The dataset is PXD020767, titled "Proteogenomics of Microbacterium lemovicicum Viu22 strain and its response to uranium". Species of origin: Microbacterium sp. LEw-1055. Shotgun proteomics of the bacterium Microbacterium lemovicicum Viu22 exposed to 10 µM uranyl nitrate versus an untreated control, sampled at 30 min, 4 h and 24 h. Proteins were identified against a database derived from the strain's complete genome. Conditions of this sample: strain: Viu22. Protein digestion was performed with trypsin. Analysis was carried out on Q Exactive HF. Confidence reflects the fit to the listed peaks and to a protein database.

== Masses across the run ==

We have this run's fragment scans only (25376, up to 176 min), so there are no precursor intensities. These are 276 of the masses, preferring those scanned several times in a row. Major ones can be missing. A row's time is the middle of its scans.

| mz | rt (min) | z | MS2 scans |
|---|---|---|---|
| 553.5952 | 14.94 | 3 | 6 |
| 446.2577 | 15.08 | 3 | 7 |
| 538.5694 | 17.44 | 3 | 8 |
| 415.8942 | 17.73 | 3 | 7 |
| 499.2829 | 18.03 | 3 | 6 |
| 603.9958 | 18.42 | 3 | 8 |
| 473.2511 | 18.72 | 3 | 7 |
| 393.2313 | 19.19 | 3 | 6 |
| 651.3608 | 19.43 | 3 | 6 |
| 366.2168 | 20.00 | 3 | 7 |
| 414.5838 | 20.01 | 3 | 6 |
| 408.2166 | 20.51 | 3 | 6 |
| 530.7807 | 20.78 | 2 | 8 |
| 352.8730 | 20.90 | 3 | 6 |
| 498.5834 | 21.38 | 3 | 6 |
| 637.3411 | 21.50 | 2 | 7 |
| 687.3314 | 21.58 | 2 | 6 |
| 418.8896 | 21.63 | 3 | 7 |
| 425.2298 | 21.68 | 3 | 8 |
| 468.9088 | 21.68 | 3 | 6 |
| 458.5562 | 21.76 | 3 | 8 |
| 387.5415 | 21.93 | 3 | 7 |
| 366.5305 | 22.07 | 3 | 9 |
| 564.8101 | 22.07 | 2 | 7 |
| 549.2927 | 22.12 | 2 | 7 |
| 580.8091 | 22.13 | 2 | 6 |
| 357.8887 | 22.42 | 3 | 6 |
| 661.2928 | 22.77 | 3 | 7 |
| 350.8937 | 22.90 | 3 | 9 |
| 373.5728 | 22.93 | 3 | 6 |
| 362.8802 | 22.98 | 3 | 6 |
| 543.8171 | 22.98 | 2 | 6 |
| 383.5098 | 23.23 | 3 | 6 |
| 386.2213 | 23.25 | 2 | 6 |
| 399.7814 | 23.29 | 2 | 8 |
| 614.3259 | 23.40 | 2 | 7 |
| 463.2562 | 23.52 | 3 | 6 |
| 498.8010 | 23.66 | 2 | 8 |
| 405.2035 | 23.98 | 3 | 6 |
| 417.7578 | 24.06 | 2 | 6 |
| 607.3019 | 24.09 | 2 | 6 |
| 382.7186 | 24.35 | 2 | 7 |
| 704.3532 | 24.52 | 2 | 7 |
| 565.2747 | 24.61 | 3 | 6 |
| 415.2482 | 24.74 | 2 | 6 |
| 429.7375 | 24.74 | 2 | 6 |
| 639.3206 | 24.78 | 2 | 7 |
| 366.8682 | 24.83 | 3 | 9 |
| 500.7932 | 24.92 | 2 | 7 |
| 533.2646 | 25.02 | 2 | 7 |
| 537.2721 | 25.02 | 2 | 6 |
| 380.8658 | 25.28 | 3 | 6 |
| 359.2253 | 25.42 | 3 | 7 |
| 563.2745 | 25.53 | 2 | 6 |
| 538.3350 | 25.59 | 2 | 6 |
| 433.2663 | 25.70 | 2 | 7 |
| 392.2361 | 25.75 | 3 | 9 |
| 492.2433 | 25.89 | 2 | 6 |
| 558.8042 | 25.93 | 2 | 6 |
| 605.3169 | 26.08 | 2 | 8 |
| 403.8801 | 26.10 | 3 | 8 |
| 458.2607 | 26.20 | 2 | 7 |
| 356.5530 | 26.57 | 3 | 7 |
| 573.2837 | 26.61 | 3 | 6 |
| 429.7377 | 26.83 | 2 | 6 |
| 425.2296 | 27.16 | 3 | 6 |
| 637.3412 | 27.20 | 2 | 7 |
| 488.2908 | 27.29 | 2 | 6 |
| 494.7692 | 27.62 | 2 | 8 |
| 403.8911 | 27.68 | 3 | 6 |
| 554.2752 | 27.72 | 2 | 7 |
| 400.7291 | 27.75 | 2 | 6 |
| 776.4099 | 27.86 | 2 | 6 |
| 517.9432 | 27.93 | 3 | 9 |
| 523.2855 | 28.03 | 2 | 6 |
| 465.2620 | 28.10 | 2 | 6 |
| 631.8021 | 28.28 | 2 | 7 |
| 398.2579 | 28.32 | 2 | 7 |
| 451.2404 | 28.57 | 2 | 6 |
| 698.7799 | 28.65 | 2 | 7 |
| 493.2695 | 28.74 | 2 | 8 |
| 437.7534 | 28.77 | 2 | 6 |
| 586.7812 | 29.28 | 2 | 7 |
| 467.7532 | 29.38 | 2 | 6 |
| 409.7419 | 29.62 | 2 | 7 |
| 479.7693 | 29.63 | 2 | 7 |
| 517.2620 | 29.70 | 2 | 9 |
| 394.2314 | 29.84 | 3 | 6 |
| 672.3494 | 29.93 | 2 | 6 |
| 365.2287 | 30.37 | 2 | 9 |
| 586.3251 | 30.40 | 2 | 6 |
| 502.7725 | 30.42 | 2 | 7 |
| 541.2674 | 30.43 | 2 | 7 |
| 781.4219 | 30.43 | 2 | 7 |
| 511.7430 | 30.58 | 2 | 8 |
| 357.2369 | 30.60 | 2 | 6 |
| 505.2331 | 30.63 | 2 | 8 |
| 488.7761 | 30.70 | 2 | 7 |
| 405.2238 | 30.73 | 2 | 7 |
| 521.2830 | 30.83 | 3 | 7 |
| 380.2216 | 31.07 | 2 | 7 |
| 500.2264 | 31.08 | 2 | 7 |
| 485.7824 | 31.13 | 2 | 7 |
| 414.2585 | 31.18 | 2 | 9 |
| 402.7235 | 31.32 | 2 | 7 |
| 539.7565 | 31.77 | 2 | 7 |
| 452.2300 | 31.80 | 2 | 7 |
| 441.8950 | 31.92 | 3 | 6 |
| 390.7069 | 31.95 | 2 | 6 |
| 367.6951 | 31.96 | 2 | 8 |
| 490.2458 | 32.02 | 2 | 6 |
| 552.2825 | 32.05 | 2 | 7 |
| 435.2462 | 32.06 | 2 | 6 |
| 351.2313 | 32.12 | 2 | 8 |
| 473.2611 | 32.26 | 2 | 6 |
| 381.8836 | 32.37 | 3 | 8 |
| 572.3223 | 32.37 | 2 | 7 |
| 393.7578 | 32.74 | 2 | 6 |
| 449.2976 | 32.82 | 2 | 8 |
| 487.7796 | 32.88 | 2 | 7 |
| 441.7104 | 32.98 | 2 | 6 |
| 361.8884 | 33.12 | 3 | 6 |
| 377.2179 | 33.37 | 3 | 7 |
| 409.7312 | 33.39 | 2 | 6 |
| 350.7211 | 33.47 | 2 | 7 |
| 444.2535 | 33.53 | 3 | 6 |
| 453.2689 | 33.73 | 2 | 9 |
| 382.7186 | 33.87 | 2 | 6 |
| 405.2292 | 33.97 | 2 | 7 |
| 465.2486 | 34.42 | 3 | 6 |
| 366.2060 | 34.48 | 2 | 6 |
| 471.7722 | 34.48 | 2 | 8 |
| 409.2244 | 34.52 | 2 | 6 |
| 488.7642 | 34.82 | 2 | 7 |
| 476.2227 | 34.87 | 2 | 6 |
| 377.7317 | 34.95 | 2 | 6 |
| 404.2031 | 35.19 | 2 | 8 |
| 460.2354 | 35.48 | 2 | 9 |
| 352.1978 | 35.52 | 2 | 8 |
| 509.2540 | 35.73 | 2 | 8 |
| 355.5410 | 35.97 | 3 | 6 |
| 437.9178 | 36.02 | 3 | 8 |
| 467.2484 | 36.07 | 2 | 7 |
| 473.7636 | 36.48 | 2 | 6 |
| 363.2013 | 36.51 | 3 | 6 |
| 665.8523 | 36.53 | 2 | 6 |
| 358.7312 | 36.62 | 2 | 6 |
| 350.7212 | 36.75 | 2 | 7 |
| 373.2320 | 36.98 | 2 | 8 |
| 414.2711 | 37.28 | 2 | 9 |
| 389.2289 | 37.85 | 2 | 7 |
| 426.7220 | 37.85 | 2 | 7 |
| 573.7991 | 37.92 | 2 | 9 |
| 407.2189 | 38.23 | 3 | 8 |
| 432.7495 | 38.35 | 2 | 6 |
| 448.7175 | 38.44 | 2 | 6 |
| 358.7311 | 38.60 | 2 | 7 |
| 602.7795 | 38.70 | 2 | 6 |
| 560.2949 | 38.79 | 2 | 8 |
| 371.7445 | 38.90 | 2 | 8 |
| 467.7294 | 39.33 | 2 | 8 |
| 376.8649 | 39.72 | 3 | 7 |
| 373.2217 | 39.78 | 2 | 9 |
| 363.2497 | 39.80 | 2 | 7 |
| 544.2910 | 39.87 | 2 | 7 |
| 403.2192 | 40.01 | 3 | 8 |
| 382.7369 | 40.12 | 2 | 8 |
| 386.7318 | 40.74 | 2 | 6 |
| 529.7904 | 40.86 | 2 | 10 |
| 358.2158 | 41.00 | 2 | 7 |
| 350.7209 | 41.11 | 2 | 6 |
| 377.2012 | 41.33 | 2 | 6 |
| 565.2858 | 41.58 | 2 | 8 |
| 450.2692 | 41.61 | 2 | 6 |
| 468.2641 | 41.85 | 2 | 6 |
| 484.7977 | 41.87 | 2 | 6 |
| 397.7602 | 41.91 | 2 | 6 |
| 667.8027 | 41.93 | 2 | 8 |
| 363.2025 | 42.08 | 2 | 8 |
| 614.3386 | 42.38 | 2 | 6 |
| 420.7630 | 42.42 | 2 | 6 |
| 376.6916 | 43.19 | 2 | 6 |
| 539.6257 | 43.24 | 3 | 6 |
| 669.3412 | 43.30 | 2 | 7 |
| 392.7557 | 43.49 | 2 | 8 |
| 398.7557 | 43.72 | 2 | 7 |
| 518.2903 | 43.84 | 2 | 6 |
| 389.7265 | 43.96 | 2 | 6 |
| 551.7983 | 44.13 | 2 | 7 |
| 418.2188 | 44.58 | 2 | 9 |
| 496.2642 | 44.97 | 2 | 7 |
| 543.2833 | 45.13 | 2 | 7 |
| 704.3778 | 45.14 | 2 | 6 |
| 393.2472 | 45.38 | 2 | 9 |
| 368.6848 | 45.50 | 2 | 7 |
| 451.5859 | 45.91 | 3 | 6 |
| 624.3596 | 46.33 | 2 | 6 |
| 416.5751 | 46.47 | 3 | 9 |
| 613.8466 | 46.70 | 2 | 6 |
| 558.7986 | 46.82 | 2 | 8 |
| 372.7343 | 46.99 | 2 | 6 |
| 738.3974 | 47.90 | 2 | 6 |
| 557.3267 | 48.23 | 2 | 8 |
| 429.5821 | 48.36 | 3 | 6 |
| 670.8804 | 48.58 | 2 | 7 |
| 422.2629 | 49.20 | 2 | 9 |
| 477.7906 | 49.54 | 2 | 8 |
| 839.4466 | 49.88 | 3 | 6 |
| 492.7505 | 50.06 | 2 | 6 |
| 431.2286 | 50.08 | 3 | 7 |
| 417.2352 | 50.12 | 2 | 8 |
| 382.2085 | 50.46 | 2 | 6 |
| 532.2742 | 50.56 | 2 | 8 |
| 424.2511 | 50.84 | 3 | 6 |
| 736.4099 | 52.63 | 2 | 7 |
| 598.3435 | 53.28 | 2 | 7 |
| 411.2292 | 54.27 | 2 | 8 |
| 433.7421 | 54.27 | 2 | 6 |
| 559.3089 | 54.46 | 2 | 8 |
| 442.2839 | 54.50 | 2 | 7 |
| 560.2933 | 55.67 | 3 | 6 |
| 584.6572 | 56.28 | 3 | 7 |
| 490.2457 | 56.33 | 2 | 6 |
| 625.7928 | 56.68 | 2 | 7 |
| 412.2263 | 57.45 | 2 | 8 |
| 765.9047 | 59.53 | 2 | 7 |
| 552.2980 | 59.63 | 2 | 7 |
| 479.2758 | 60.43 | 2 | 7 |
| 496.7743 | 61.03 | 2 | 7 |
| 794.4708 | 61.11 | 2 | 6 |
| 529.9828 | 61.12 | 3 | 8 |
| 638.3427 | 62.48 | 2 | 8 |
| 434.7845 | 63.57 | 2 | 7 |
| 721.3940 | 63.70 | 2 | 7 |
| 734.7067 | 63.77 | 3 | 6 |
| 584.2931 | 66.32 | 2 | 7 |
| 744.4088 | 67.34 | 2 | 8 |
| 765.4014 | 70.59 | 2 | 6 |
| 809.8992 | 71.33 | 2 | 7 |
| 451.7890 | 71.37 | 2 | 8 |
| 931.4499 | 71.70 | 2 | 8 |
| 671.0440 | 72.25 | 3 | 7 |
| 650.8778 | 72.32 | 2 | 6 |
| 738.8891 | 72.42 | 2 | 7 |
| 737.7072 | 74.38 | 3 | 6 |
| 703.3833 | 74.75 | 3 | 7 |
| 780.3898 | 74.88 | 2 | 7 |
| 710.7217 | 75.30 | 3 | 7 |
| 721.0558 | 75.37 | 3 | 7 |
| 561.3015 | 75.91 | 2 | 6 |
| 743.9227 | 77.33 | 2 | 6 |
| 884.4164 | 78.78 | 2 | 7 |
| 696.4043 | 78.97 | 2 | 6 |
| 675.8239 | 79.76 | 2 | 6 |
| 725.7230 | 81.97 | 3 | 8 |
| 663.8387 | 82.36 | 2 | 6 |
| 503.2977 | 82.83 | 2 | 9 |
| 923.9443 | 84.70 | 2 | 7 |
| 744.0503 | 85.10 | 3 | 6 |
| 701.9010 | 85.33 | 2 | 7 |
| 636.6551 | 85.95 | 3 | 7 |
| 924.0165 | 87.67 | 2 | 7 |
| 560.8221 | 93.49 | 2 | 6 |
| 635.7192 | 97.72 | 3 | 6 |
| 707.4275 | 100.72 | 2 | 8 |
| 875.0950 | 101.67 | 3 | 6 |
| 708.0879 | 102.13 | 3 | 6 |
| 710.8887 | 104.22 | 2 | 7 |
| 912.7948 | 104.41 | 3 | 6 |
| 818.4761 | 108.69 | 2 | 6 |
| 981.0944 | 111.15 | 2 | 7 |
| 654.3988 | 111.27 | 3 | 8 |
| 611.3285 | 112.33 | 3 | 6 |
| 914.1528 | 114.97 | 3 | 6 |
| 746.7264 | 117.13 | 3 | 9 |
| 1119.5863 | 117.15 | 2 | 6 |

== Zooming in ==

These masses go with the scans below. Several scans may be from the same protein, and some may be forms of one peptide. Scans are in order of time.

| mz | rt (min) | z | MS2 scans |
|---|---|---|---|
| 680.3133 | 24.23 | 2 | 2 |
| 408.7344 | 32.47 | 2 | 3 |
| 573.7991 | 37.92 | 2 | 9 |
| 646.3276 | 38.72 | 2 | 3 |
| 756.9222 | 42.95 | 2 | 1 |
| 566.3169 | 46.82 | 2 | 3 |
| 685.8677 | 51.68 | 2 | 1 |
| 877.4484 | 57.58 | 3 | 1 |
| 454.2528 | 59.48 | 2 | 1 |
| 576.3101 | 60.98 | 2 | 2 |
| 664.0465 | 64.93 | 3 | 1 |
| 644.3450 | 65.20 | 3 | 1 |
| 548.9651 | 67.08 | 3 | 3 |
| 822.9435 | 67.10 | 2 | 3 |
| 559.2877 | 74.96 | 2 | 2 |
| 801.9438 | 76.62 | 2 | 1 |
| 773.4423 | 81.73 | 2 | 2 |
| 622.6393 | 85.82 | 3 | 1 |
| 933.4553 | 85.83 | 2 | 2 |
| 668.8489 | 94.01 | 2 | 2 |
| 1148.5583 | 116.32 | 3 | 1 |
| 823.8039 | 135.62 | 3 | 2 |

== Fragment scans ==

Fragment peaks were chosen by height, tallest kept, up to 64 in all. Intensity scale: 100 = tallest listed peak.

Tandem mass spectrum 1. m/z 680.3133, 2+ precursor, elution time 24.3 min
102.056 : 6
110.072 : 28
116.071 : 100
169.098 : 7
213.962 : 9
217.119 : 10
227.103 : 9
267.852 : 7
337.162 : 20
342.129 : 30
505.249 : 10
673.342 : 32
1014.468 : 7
Candidates, best first:
- GAAHPAPAPEDETP (90%)
Fragment annotation: E immonium at 102.056, H immonium at 110.072, y1 at 116.071, PA internal at 169.098, y2 at 217.119, PE internal at 227.103, b4 at 337.162, PED internal at 342.129, b6 at 505.249, b8 at 673.342, b11 at 1014.468

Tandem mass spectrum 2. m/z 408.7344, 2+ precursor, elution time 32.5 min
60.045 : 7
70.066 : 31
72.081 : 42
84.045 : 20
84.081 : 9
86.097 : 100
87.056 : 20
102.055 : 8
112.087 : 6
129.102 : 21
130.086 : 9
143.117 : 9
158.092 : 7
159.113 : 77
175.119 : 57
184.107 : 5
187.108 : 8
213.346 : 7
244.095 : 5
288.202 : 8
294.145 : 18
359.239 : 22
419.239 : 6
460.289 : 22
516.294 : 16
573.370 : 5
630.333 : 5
Candidates, best first:
- ENLTALR (99%)
Fragment annotation: E-H2O immonium at 84.045, L/I immonium at 86.097, N immonium at 87.056, a1 at 102.055, R-NH3 immonium at 112.087, y1-NH3 at 158.092, y1 at 175.119, b2 at 244.095, y2 at 288.202, y3 at 359.239, y4 at 460.289, y5 at 573.370

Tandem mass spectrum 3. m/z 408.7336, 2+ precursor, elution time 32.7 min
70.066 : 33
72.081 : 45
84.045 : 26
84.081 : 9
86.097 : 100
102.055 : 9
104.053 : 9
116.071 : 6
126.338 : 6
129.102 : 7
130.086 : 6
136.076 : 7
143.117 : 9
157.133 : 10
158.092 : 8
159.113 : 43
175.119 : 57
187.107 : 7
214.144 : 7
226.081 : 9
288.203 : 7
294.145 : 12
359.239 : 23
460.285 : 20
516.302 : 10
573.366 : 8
Same precursor as scan 2 and at about the same time. Recurring here: that scan's y1, y2, y3, y4 and y5.
Candidates, best first:
- ENLTALR (99%)
Fragment annotation: E-H2O immonium at 84.045, L/I immonium at 86.097, a1 at 102.055, y1-NH3 at 158.092, y1 at 175.119, b2-H2O at 226.081, y2 at 288.203, y3 at 359.239, y4 at 460.285, y5 at 573.366

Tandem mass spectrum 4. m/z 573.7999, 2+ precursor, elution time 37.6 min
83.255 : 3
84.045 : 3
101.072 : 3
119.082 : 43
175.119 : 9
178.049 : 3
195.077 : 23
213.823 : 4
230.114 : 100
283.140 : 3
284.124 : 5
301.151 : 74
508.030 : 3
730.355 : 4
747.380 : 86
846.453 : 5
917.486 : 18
Candidates, best first:
- TQAVPSSGPFR (90%)
Fragment annotation: Q-NH3 immonium at 84.045, Q immonium at 101.072, y1 at 175.119, b2 at 230.114, b3-H2O at 283.140, b3-NH3 at 284.124, b3 at 301.151, y7-NH3 at 730.355, y7 at 747.380, y8 at 846.453, y9 at 917.486

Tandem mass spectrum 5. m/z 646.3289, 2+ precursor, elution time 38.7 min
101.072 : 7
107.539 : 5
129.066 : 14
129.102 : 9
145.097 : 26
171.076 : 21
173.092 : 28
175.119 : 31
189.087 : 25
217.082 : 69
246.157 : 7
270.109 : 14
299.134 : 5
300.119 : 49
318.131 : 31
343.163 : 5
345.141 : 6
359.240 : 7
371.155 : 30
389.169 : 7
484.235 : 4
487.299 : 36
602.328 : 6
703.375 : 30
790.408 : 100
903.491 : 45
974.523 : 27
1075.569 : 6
Candidates, best first:
- TDTALSTDQIAR (99%)
Fragment annotation: Q immonium at 101.072, TA-CO internal at 145.097, TA internal at 173.092, y1 at 175.119, a2 at 189.087, b2 at 217.082, y2 at 246.157, b3-H2O at 300.119, b3 at 318.131, TDQ internal at 345.141, y3 at 359.240, b4-H2O at 371.155, b4 at 389.169, y4 at 487.299, y5 at 602.328, y6 at 703.375, y7 at 790.408, y8 at 903.491, y9 at 974.523, y10 at 1075.569

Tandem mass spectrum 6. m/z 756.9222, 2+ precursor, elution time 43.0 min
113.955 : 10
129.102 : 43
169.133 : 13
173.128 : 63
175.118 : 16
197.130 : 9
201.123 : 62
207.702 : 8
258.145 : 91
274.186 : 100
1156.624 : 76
Candidates, best first:
- TVGVPVSDKVAADVR (90%)
Fragment annotation: VP-CO internal at 169.133, a2 at 173.128, y1 at 175.118, VP internal at 197.130, b2 at 201.123, b3 at 258.145, y2 at 274.186, y11 at 1156.624

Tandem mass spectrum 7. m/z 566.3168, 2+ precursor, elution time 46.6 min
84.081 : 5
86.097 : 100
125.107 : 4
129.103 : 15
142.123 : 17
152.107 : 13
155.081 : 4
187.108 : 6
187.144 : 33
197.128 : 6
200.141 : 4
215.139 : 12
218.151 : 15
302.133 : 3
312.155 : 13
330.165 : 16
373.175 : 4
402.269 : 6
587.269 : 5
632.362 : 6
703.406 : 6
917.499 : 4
Candidates, best first:
- LTDVATEALAK (99%)
Fragment annotation: K-NH3 immonium at 84.081, L/I immonium at 86.097, y1-H2O at 129.103, a2 at 187.144, b2-H2O at 197.128, y2-H2O at 200.141, b2 at 215.139, y2 at 218.151, ATE internal at 302.133, b3-H2O at 312.155, b3 at 330.165, ATEA internal at 373.175, y4 at 402.269, y6 at 632.362, y7 at 703.406, y9 at 917.499

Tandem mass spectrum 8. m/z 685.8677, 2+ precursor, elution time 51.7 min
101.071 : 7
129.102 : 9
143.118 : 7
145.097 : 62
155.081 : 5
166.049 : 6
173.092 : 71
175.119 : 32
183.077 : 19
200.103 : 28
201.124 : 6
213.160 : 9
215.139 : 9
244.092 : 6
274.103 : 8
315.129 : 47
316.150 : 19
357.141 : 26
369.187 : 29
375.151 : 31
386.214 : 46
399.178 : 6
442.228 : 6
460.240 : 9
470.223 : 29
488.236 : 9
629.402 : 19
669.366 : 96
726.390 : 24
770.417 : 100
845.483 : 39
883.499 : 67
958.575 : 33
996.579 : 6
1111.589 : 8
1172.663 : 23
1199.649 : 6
Candidates, best first:
- TASDLITPSVPNR (99%)
Fragment annotation: a2 at 145.097, b2-H2O at 155.081, b2 at 173.092, y1 at 175.119, IT internal at 215.139, ASD internal at 274.103, SDL internal at 316.150, b4-H2O at 357.141, y3-NH3 at 369.187, b4 at 375.151, y3 at 386.214, a5 at 460.240, b5-H2O at 470.223, b5 at 488.236, y6 at 669.366, y7 at 770.417, y8 at 883.499, y9 at 996.579
Looks chimeric with: AQDVLTDLNKVR/2 at m/z 686.38, with b2 at 200.103, b3 at 315.129, y7 at 845.483, y8 at 958.575, y10 at 1172.663

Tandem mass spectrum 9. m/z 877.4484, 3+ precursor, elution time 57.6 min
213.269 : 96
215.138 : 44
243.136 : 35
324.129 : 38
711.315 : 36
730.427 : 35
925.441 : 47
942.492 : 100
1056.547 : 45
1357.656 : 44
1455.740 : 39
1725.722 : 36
Candidates, best first:
- ELADHYPVHLVNSVNPDRIEGQK (90%)
Fragment annotation: a2 at 215.138, b2 at 243.136, ADH internal at 324.129, b6-H2O at 711.315, y6 at 730.427, b8 at 925.441, y8 at 942.492, y9 at 1056.547, y13 at 1455.740

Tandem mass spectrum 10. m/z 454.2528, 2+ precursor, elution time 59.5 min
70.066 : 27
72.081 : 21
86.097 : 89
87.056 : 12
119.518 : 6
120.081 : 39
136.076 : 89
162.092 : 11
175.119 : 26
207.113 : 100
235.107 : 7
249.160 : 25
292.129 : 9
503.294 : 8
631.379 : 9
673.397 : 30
Candidates, best first:
- SFGLNLTR (98%)
Fragment annotation: L/I immonium at 86.097, N immonium at 87.056, F immonium at 120.081, y1 at 175.119, a2 at 207.113, b2 at 235.107, b3 at 292.129, y4 at 503.294, y6 at 673.397

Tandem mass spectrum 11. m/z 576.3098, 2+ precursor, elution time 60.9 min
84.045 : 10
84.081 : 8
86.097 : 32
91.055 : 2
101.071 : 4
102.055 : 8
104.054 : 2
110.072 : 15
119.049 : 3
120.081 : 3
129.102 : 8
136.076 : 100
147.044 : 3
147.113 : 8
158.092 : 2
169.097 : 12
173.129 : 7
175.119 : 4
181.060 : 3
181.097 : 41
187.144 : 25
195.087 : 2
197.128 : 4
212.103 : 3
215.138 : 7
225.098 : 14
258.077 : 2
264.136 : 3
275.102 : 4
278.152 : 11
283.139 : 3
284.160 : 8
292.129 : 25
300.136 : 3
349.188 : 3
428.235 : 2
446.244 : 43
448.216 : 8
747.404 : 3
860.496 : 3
Candidates, best first:
- YQITSIPAMK (99%)
Fragment annotation: Q-NH3 immonium at 84.045, K-NH3 immonium at 84.081, L/I immonium at 86.097, Q immonium at 101.071, M immonium at 104.054, y1-H2O at 129.102, Y immonium at 136.076, y1 at 147.113, PA internal at 169.097, IT-CO internal at 187.144, IT-H2O internal at 197.128, IT internal at 215.138, a2 at 264.136, b2-NH3 at 275.102, y2 at 278.152, b2 at 292.129, PAM internal at 300.136, y3 at 349.188, y4-H2O at 428.235, y4 at 446.244, y7 at 747.404, y8 at 860.496

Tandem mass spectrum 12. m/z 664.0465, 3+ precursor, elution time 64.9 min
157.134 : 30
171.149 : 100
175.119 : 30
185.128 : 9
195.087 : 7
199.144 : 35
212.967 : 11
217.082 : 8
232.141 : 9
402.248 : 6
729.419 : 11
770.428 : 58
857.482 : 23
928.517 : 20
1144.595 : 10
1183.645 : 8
Candidates, best first:
- VVLTVTGHGLKDPQWALR (60%)
Fragment annotation: a2 at 171.149, y1 at 175.119, GH internal at 195.087, b2 at 199.144, y6 at 770.428, y10 at 1183.645
Looks chimeric with: ALTDAGADVIAVGR/2 at m/z 664.86, with b2 at 185.128, y2 at 232.141, y4 at 402.248, y9 at 857.482, y10 at 928.517, y12 at 1144.595

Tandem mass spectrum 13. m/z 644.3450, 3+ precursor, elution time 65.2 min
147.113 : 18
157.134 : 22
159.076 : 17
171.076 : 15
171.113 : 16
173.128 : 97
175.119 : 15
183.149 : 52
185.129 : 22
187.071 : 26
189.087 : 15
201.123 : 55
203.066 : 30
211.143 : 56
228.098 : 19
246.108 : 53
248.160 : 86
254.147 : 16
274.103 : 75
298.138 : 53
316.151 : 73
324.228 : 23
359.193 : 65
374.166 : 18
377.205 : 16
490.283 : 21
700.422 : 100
Candidates, best first: unassigned

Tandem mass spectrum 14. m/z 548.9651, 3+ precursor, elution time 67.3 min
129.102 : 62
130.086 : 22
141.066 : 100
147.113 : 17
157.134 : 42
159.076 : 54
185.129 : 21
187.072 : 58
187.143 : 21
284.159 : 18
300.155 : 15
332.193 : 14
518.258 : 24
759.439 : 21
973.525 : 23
Candidates, best first:
- ADSTLALDVLKADGQK (90%)
Fragment annotation: y1-H2O at 129.102, y1-NH3 at 130.086, y1 at 147.113, LA-CO internal at 157.134, a2 at 159.076, LA internal at 185.129, b2 at 187.072, ALD internal at 300.155, y3 at 332.193, y5 at 518.258, y7 at 759.439, y9 at 973.525

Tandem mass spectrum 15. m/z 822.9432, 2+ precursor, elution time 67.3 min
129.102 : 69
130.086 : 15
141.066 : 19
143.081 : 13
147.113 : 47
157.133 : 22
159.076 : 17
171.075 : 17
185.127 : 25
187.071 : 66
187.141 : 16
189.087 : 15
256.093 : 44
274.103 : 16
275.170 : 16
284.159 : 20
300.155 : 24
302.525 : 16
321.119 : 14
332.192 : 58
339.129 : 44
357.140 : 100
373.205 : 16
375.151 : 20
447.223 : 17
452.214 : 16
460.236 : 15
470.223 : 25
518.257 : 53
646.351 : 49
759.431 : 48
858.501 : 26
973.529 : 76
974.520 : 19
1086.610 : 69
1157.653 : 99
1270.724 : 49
The same neutral mass as scan 14, in a different charge state and at about the same time. The peaks in common include scan 14's b2, y1, y3, y5, y7 and y9.
Candidates, best first:
- ADSTLALDVLKADGQK (99%)
Fragment annotation: y1-H2O at 129.102, y1-NH3 at 130.086, y1 at 147.113, LA-CO internal at 157.133, a2 at 159.076, ST-H2O internal at 171.075, LA internal at 185.127, b2 at 187.071, ST internal at 189.087, b3-H2O at 256.093, b3 at 274.103, y2 at 275.170, ALD internal at 300.155, y3 at 332.192, b4-H2O at 357.140, STLA internal at 373.205, b4 at 375.151, y4 at 447.223, b5-H2O at 470.223, y5 at 518.257, y6 at 646.351, y7 at 759.431, y8 at 858.501, y9 at 973.529, y10 at 1086.610, y11 at 1157.653, y12 at 1270.724

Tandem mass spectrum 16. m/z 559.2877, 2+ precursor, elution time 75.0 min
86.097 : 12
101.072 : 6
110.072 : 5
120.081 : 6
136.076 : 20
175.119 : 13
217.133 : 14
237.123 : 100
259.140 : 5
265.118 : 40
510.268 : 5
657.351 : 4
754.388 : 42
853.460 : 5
Candidates, best first:
- TYVPFSFTR (99%)
Fragment annotation: F immonium at 120.081, Y immonium at 136.076, y1 at 175.119, a2 at 237.123, y2-NH3 at 259.140, b2 at 265.118, y4 at 510.268, y6 at 754.388, y7 at 853.460

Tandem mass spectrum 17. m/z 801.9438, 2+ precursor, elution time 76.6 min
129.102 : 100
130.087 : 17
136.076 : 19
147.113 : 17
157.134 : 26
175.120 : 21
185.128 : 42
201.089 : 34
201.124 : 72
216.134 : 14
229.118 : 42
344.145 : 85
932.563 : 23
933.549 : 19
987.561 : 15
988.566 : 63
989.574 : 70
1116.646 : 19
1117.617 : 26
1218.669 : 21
Candidates, best first: unidentified

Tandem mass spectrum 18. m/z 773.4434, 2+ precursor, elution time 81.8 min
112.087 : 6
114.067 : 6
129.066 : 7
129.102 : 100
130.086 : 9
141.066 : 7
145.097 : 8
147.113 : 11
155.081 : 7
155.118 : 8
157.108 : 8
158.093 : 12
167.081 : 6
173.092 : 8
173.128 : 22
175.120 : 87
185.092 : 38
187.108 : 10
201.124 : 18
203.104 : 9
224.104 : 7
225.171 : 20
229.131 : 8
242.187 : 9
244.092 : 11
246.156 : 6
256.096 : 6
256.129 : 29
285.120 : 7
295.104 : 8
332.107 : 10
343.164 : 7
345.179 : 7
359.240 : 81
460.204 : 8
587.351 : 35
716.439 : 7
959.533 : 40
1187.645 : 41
Candidates, best first:
- RLLGYLQDIDIAR (90%)
Fragment annotation: R-NH3 immonium at 112.087, y1-H2O at 157.108, y1-NH3 at 158.093, y1 at 175.120, y2-NH3 at 229.131, QD internal at 244.092, y2 at 246.156, y3 at 359.240, y5 at 587.351, b6 at 716.439, b8 at 959.533, b10 at 1187.645

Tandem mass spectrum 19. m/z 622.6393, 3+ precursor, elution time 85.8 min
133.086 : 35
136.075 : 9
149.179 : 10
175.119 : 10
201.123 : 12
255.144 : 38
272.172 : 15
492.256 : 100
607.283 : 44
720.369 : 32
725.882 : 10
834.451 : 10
Candidates, best first:
- LSQDDAAQGFLLDGYPR (90%)
Fragment annotation: Y immonium at 136.075, y1 at 175.119, b2 at 201.123, y2-NH3 at 255.144, y2 at 272.172, y4 at 492.256, y5 at 607.283, y6 at 720.369

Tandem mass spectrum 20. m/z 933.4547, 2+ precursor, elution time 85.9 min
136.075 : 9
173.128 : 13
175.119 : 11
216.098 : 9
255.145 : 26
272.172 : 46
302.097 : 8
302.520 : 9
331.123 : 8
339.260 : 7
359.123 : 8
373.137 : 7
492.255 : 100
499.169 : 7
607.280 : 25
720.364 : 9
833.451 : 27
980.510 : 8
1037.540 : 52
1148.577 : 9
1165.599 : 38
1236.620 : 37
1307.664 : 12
The same neutral mass as scan 19, in a different charge state and at about the same time. Recurring here: scan 19's y1, y2, y4, y5 and y6.
Candidates, best first:
- LSQDDAAQGFLLDGYPR (99%)
Fragment annotation: Y immonium at 136.075, a2 at 173.128, y1 at 175.119, SQ internal at 216.098, y2-NH3 at 255.145, y2 at 272.172, DDA internal at 302.097, SQD internal at 331.123, DDAA internal at 373.137, y4 at 492.255, y5 at 607.280, y6 at 720.364, y7 at 833.451, y8 at 980.510, y9 at 1037.540, y10-NH3 at 1148.577, y10 at 1165.599, y11 at 1236.620, y12 at 1307.664

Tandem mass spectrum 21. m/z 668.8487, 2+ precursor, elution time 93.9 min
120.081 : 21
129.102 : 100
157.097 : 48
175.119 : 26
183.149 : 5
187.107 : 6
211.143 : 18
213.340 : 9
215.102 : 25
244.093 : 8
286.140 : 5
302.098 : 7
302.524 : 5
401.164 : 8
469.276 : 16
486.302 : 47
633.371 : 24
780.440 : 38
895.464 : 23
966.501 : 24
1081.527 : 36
Candidates, best first:
- GVVDADFFPLTR (99%)
Fragment annotation: F immonium at 120.081, a2 at 129.102, b2 at 157.097, y1 at 175.119, PL-CO internal at 183.149, VD-CO internal at 187.107, PL internal at 211.143, VD internal at 215.102, VDA internal at 286.140, DAD internal at 302.098, VDAD internal at 401.164, y4-NH3 at 469.276, y4 at 486.302, y5 at 633.371, y6 at 780.440, y7 at 895.464, y8 at 966.501, y9 at 1081.527

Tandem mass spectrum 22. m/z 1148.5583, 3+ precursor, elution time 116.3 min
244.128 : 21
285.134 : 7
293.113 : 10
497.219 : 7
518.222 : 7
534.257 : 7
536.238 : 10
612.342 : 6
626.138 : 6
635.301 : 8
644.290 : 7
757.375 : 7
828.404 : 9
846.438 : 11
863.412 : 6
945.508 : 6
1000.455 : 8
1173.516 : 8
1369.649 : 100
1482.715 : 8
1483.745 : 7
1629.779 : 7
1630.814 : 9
Candidates, best first:
- TAAYEVVEVLGDAPDFHFIPVGNAGNYTAYSR (90%)
Fragment annotation: b3 at 244.128, FH internal at 285.134, YE internal at 293.113, b5-H2O at 518.222, b5 at 536.238, b6 at 635.301, b8 at 863.412, y11 at 1173.516, y13 at 1369.649, y14 at 1482.715, y15 at 1629.779

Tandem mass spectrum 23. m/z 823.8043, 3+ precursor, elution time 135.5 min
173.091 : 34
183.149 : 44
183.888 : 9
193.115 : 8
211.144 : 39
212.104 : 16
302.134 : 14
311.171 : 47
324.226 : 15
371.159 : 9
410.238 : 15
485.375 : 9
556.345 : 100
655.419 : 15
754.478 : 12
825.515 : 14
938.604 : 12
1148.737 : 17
Candidates, best first:
- TAESVLAASVASAYPLLAVVPNVVK (90%)
Fragment annotation: b2 at 173.091, PL-CO internal at 183.149, PL internal at 211.144, PN internal at 212.104, b3 at 302.134, VPN internal at 311.171, PLL internal at 324.226, b4-H2O at 371.159, VVPN internal at 410.238, y5 at 556.345, y6 at 655.419, y7 at 754.478, y8 at 825.515, y9 at 938.604, y11 at 1148.737

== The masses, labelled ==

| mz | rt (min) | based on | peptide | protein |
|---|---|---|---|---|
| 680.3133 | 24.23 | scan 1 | GAAHPAPAPEDETP | - |
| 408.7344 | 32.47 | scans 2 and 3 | ENLTALR | - |
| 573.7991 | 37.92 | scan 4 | TQAVPSSGPFR | - |
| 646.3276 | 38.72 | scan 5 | TDTALSTDQIAR | - |
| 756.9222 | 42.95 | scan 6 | TVGVPVSDKVAADVR | - |
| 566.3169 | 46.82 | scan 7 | LTDVATEALAK | - |
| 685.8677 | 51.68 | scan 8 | TASDLITPSVPNR | - |
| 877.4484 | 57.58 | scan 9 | ELADHYPVHLVNSVNPDRIEGQK | Threonine synthase (A0A147ET49) |
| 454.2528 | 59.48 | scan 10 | SFGLNLTR | - |
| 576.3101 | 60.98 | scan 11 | YQITSIPAMK | trxA |
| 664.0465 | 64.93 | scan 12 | VVLTVTGHGLKDPQWALR (uncertain) | Threonine synthase (A0A147ET49), if the peptide is right |
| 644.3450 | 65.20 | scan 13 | not assigned | - |
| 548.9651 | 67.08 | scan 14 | ADSTLALDVLKADGQK | - |
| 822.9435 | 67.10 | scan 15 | ADSTLALDVLKADGQK | - |
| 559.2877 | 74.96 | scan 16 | TYVPFSFTR | - |
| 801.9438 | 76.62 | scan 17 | not assigned | - |
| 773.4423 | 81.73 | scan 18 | RLLGYLQDIDIAR | rpsO |
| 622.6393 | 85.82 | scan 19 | LSQDDAAQGFLLDGYPR | - |
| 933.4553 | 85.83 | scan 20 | LSQDDAAQGFLLDGYPR | - |
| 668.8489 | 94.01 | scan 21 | GVVDADFFPLTR | - |
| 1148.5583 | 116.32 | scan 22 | TAAYEVVEVLGDAPDFHFIPVGNAGNYTAYSR | Threonine synthase (A0A147ET49) |
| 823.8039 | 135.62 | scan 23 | TAESVLAASVASAYPLLAVVPNVVK | - |

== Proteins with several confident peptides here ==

- Scans 9 and 22: 2 peptides of Threonine synthase (NS220_16735, A0A147ET49, Microbacterium testaceum). These scans cover residues 144-198 of its 360 residues. Scan 12 may belong here too.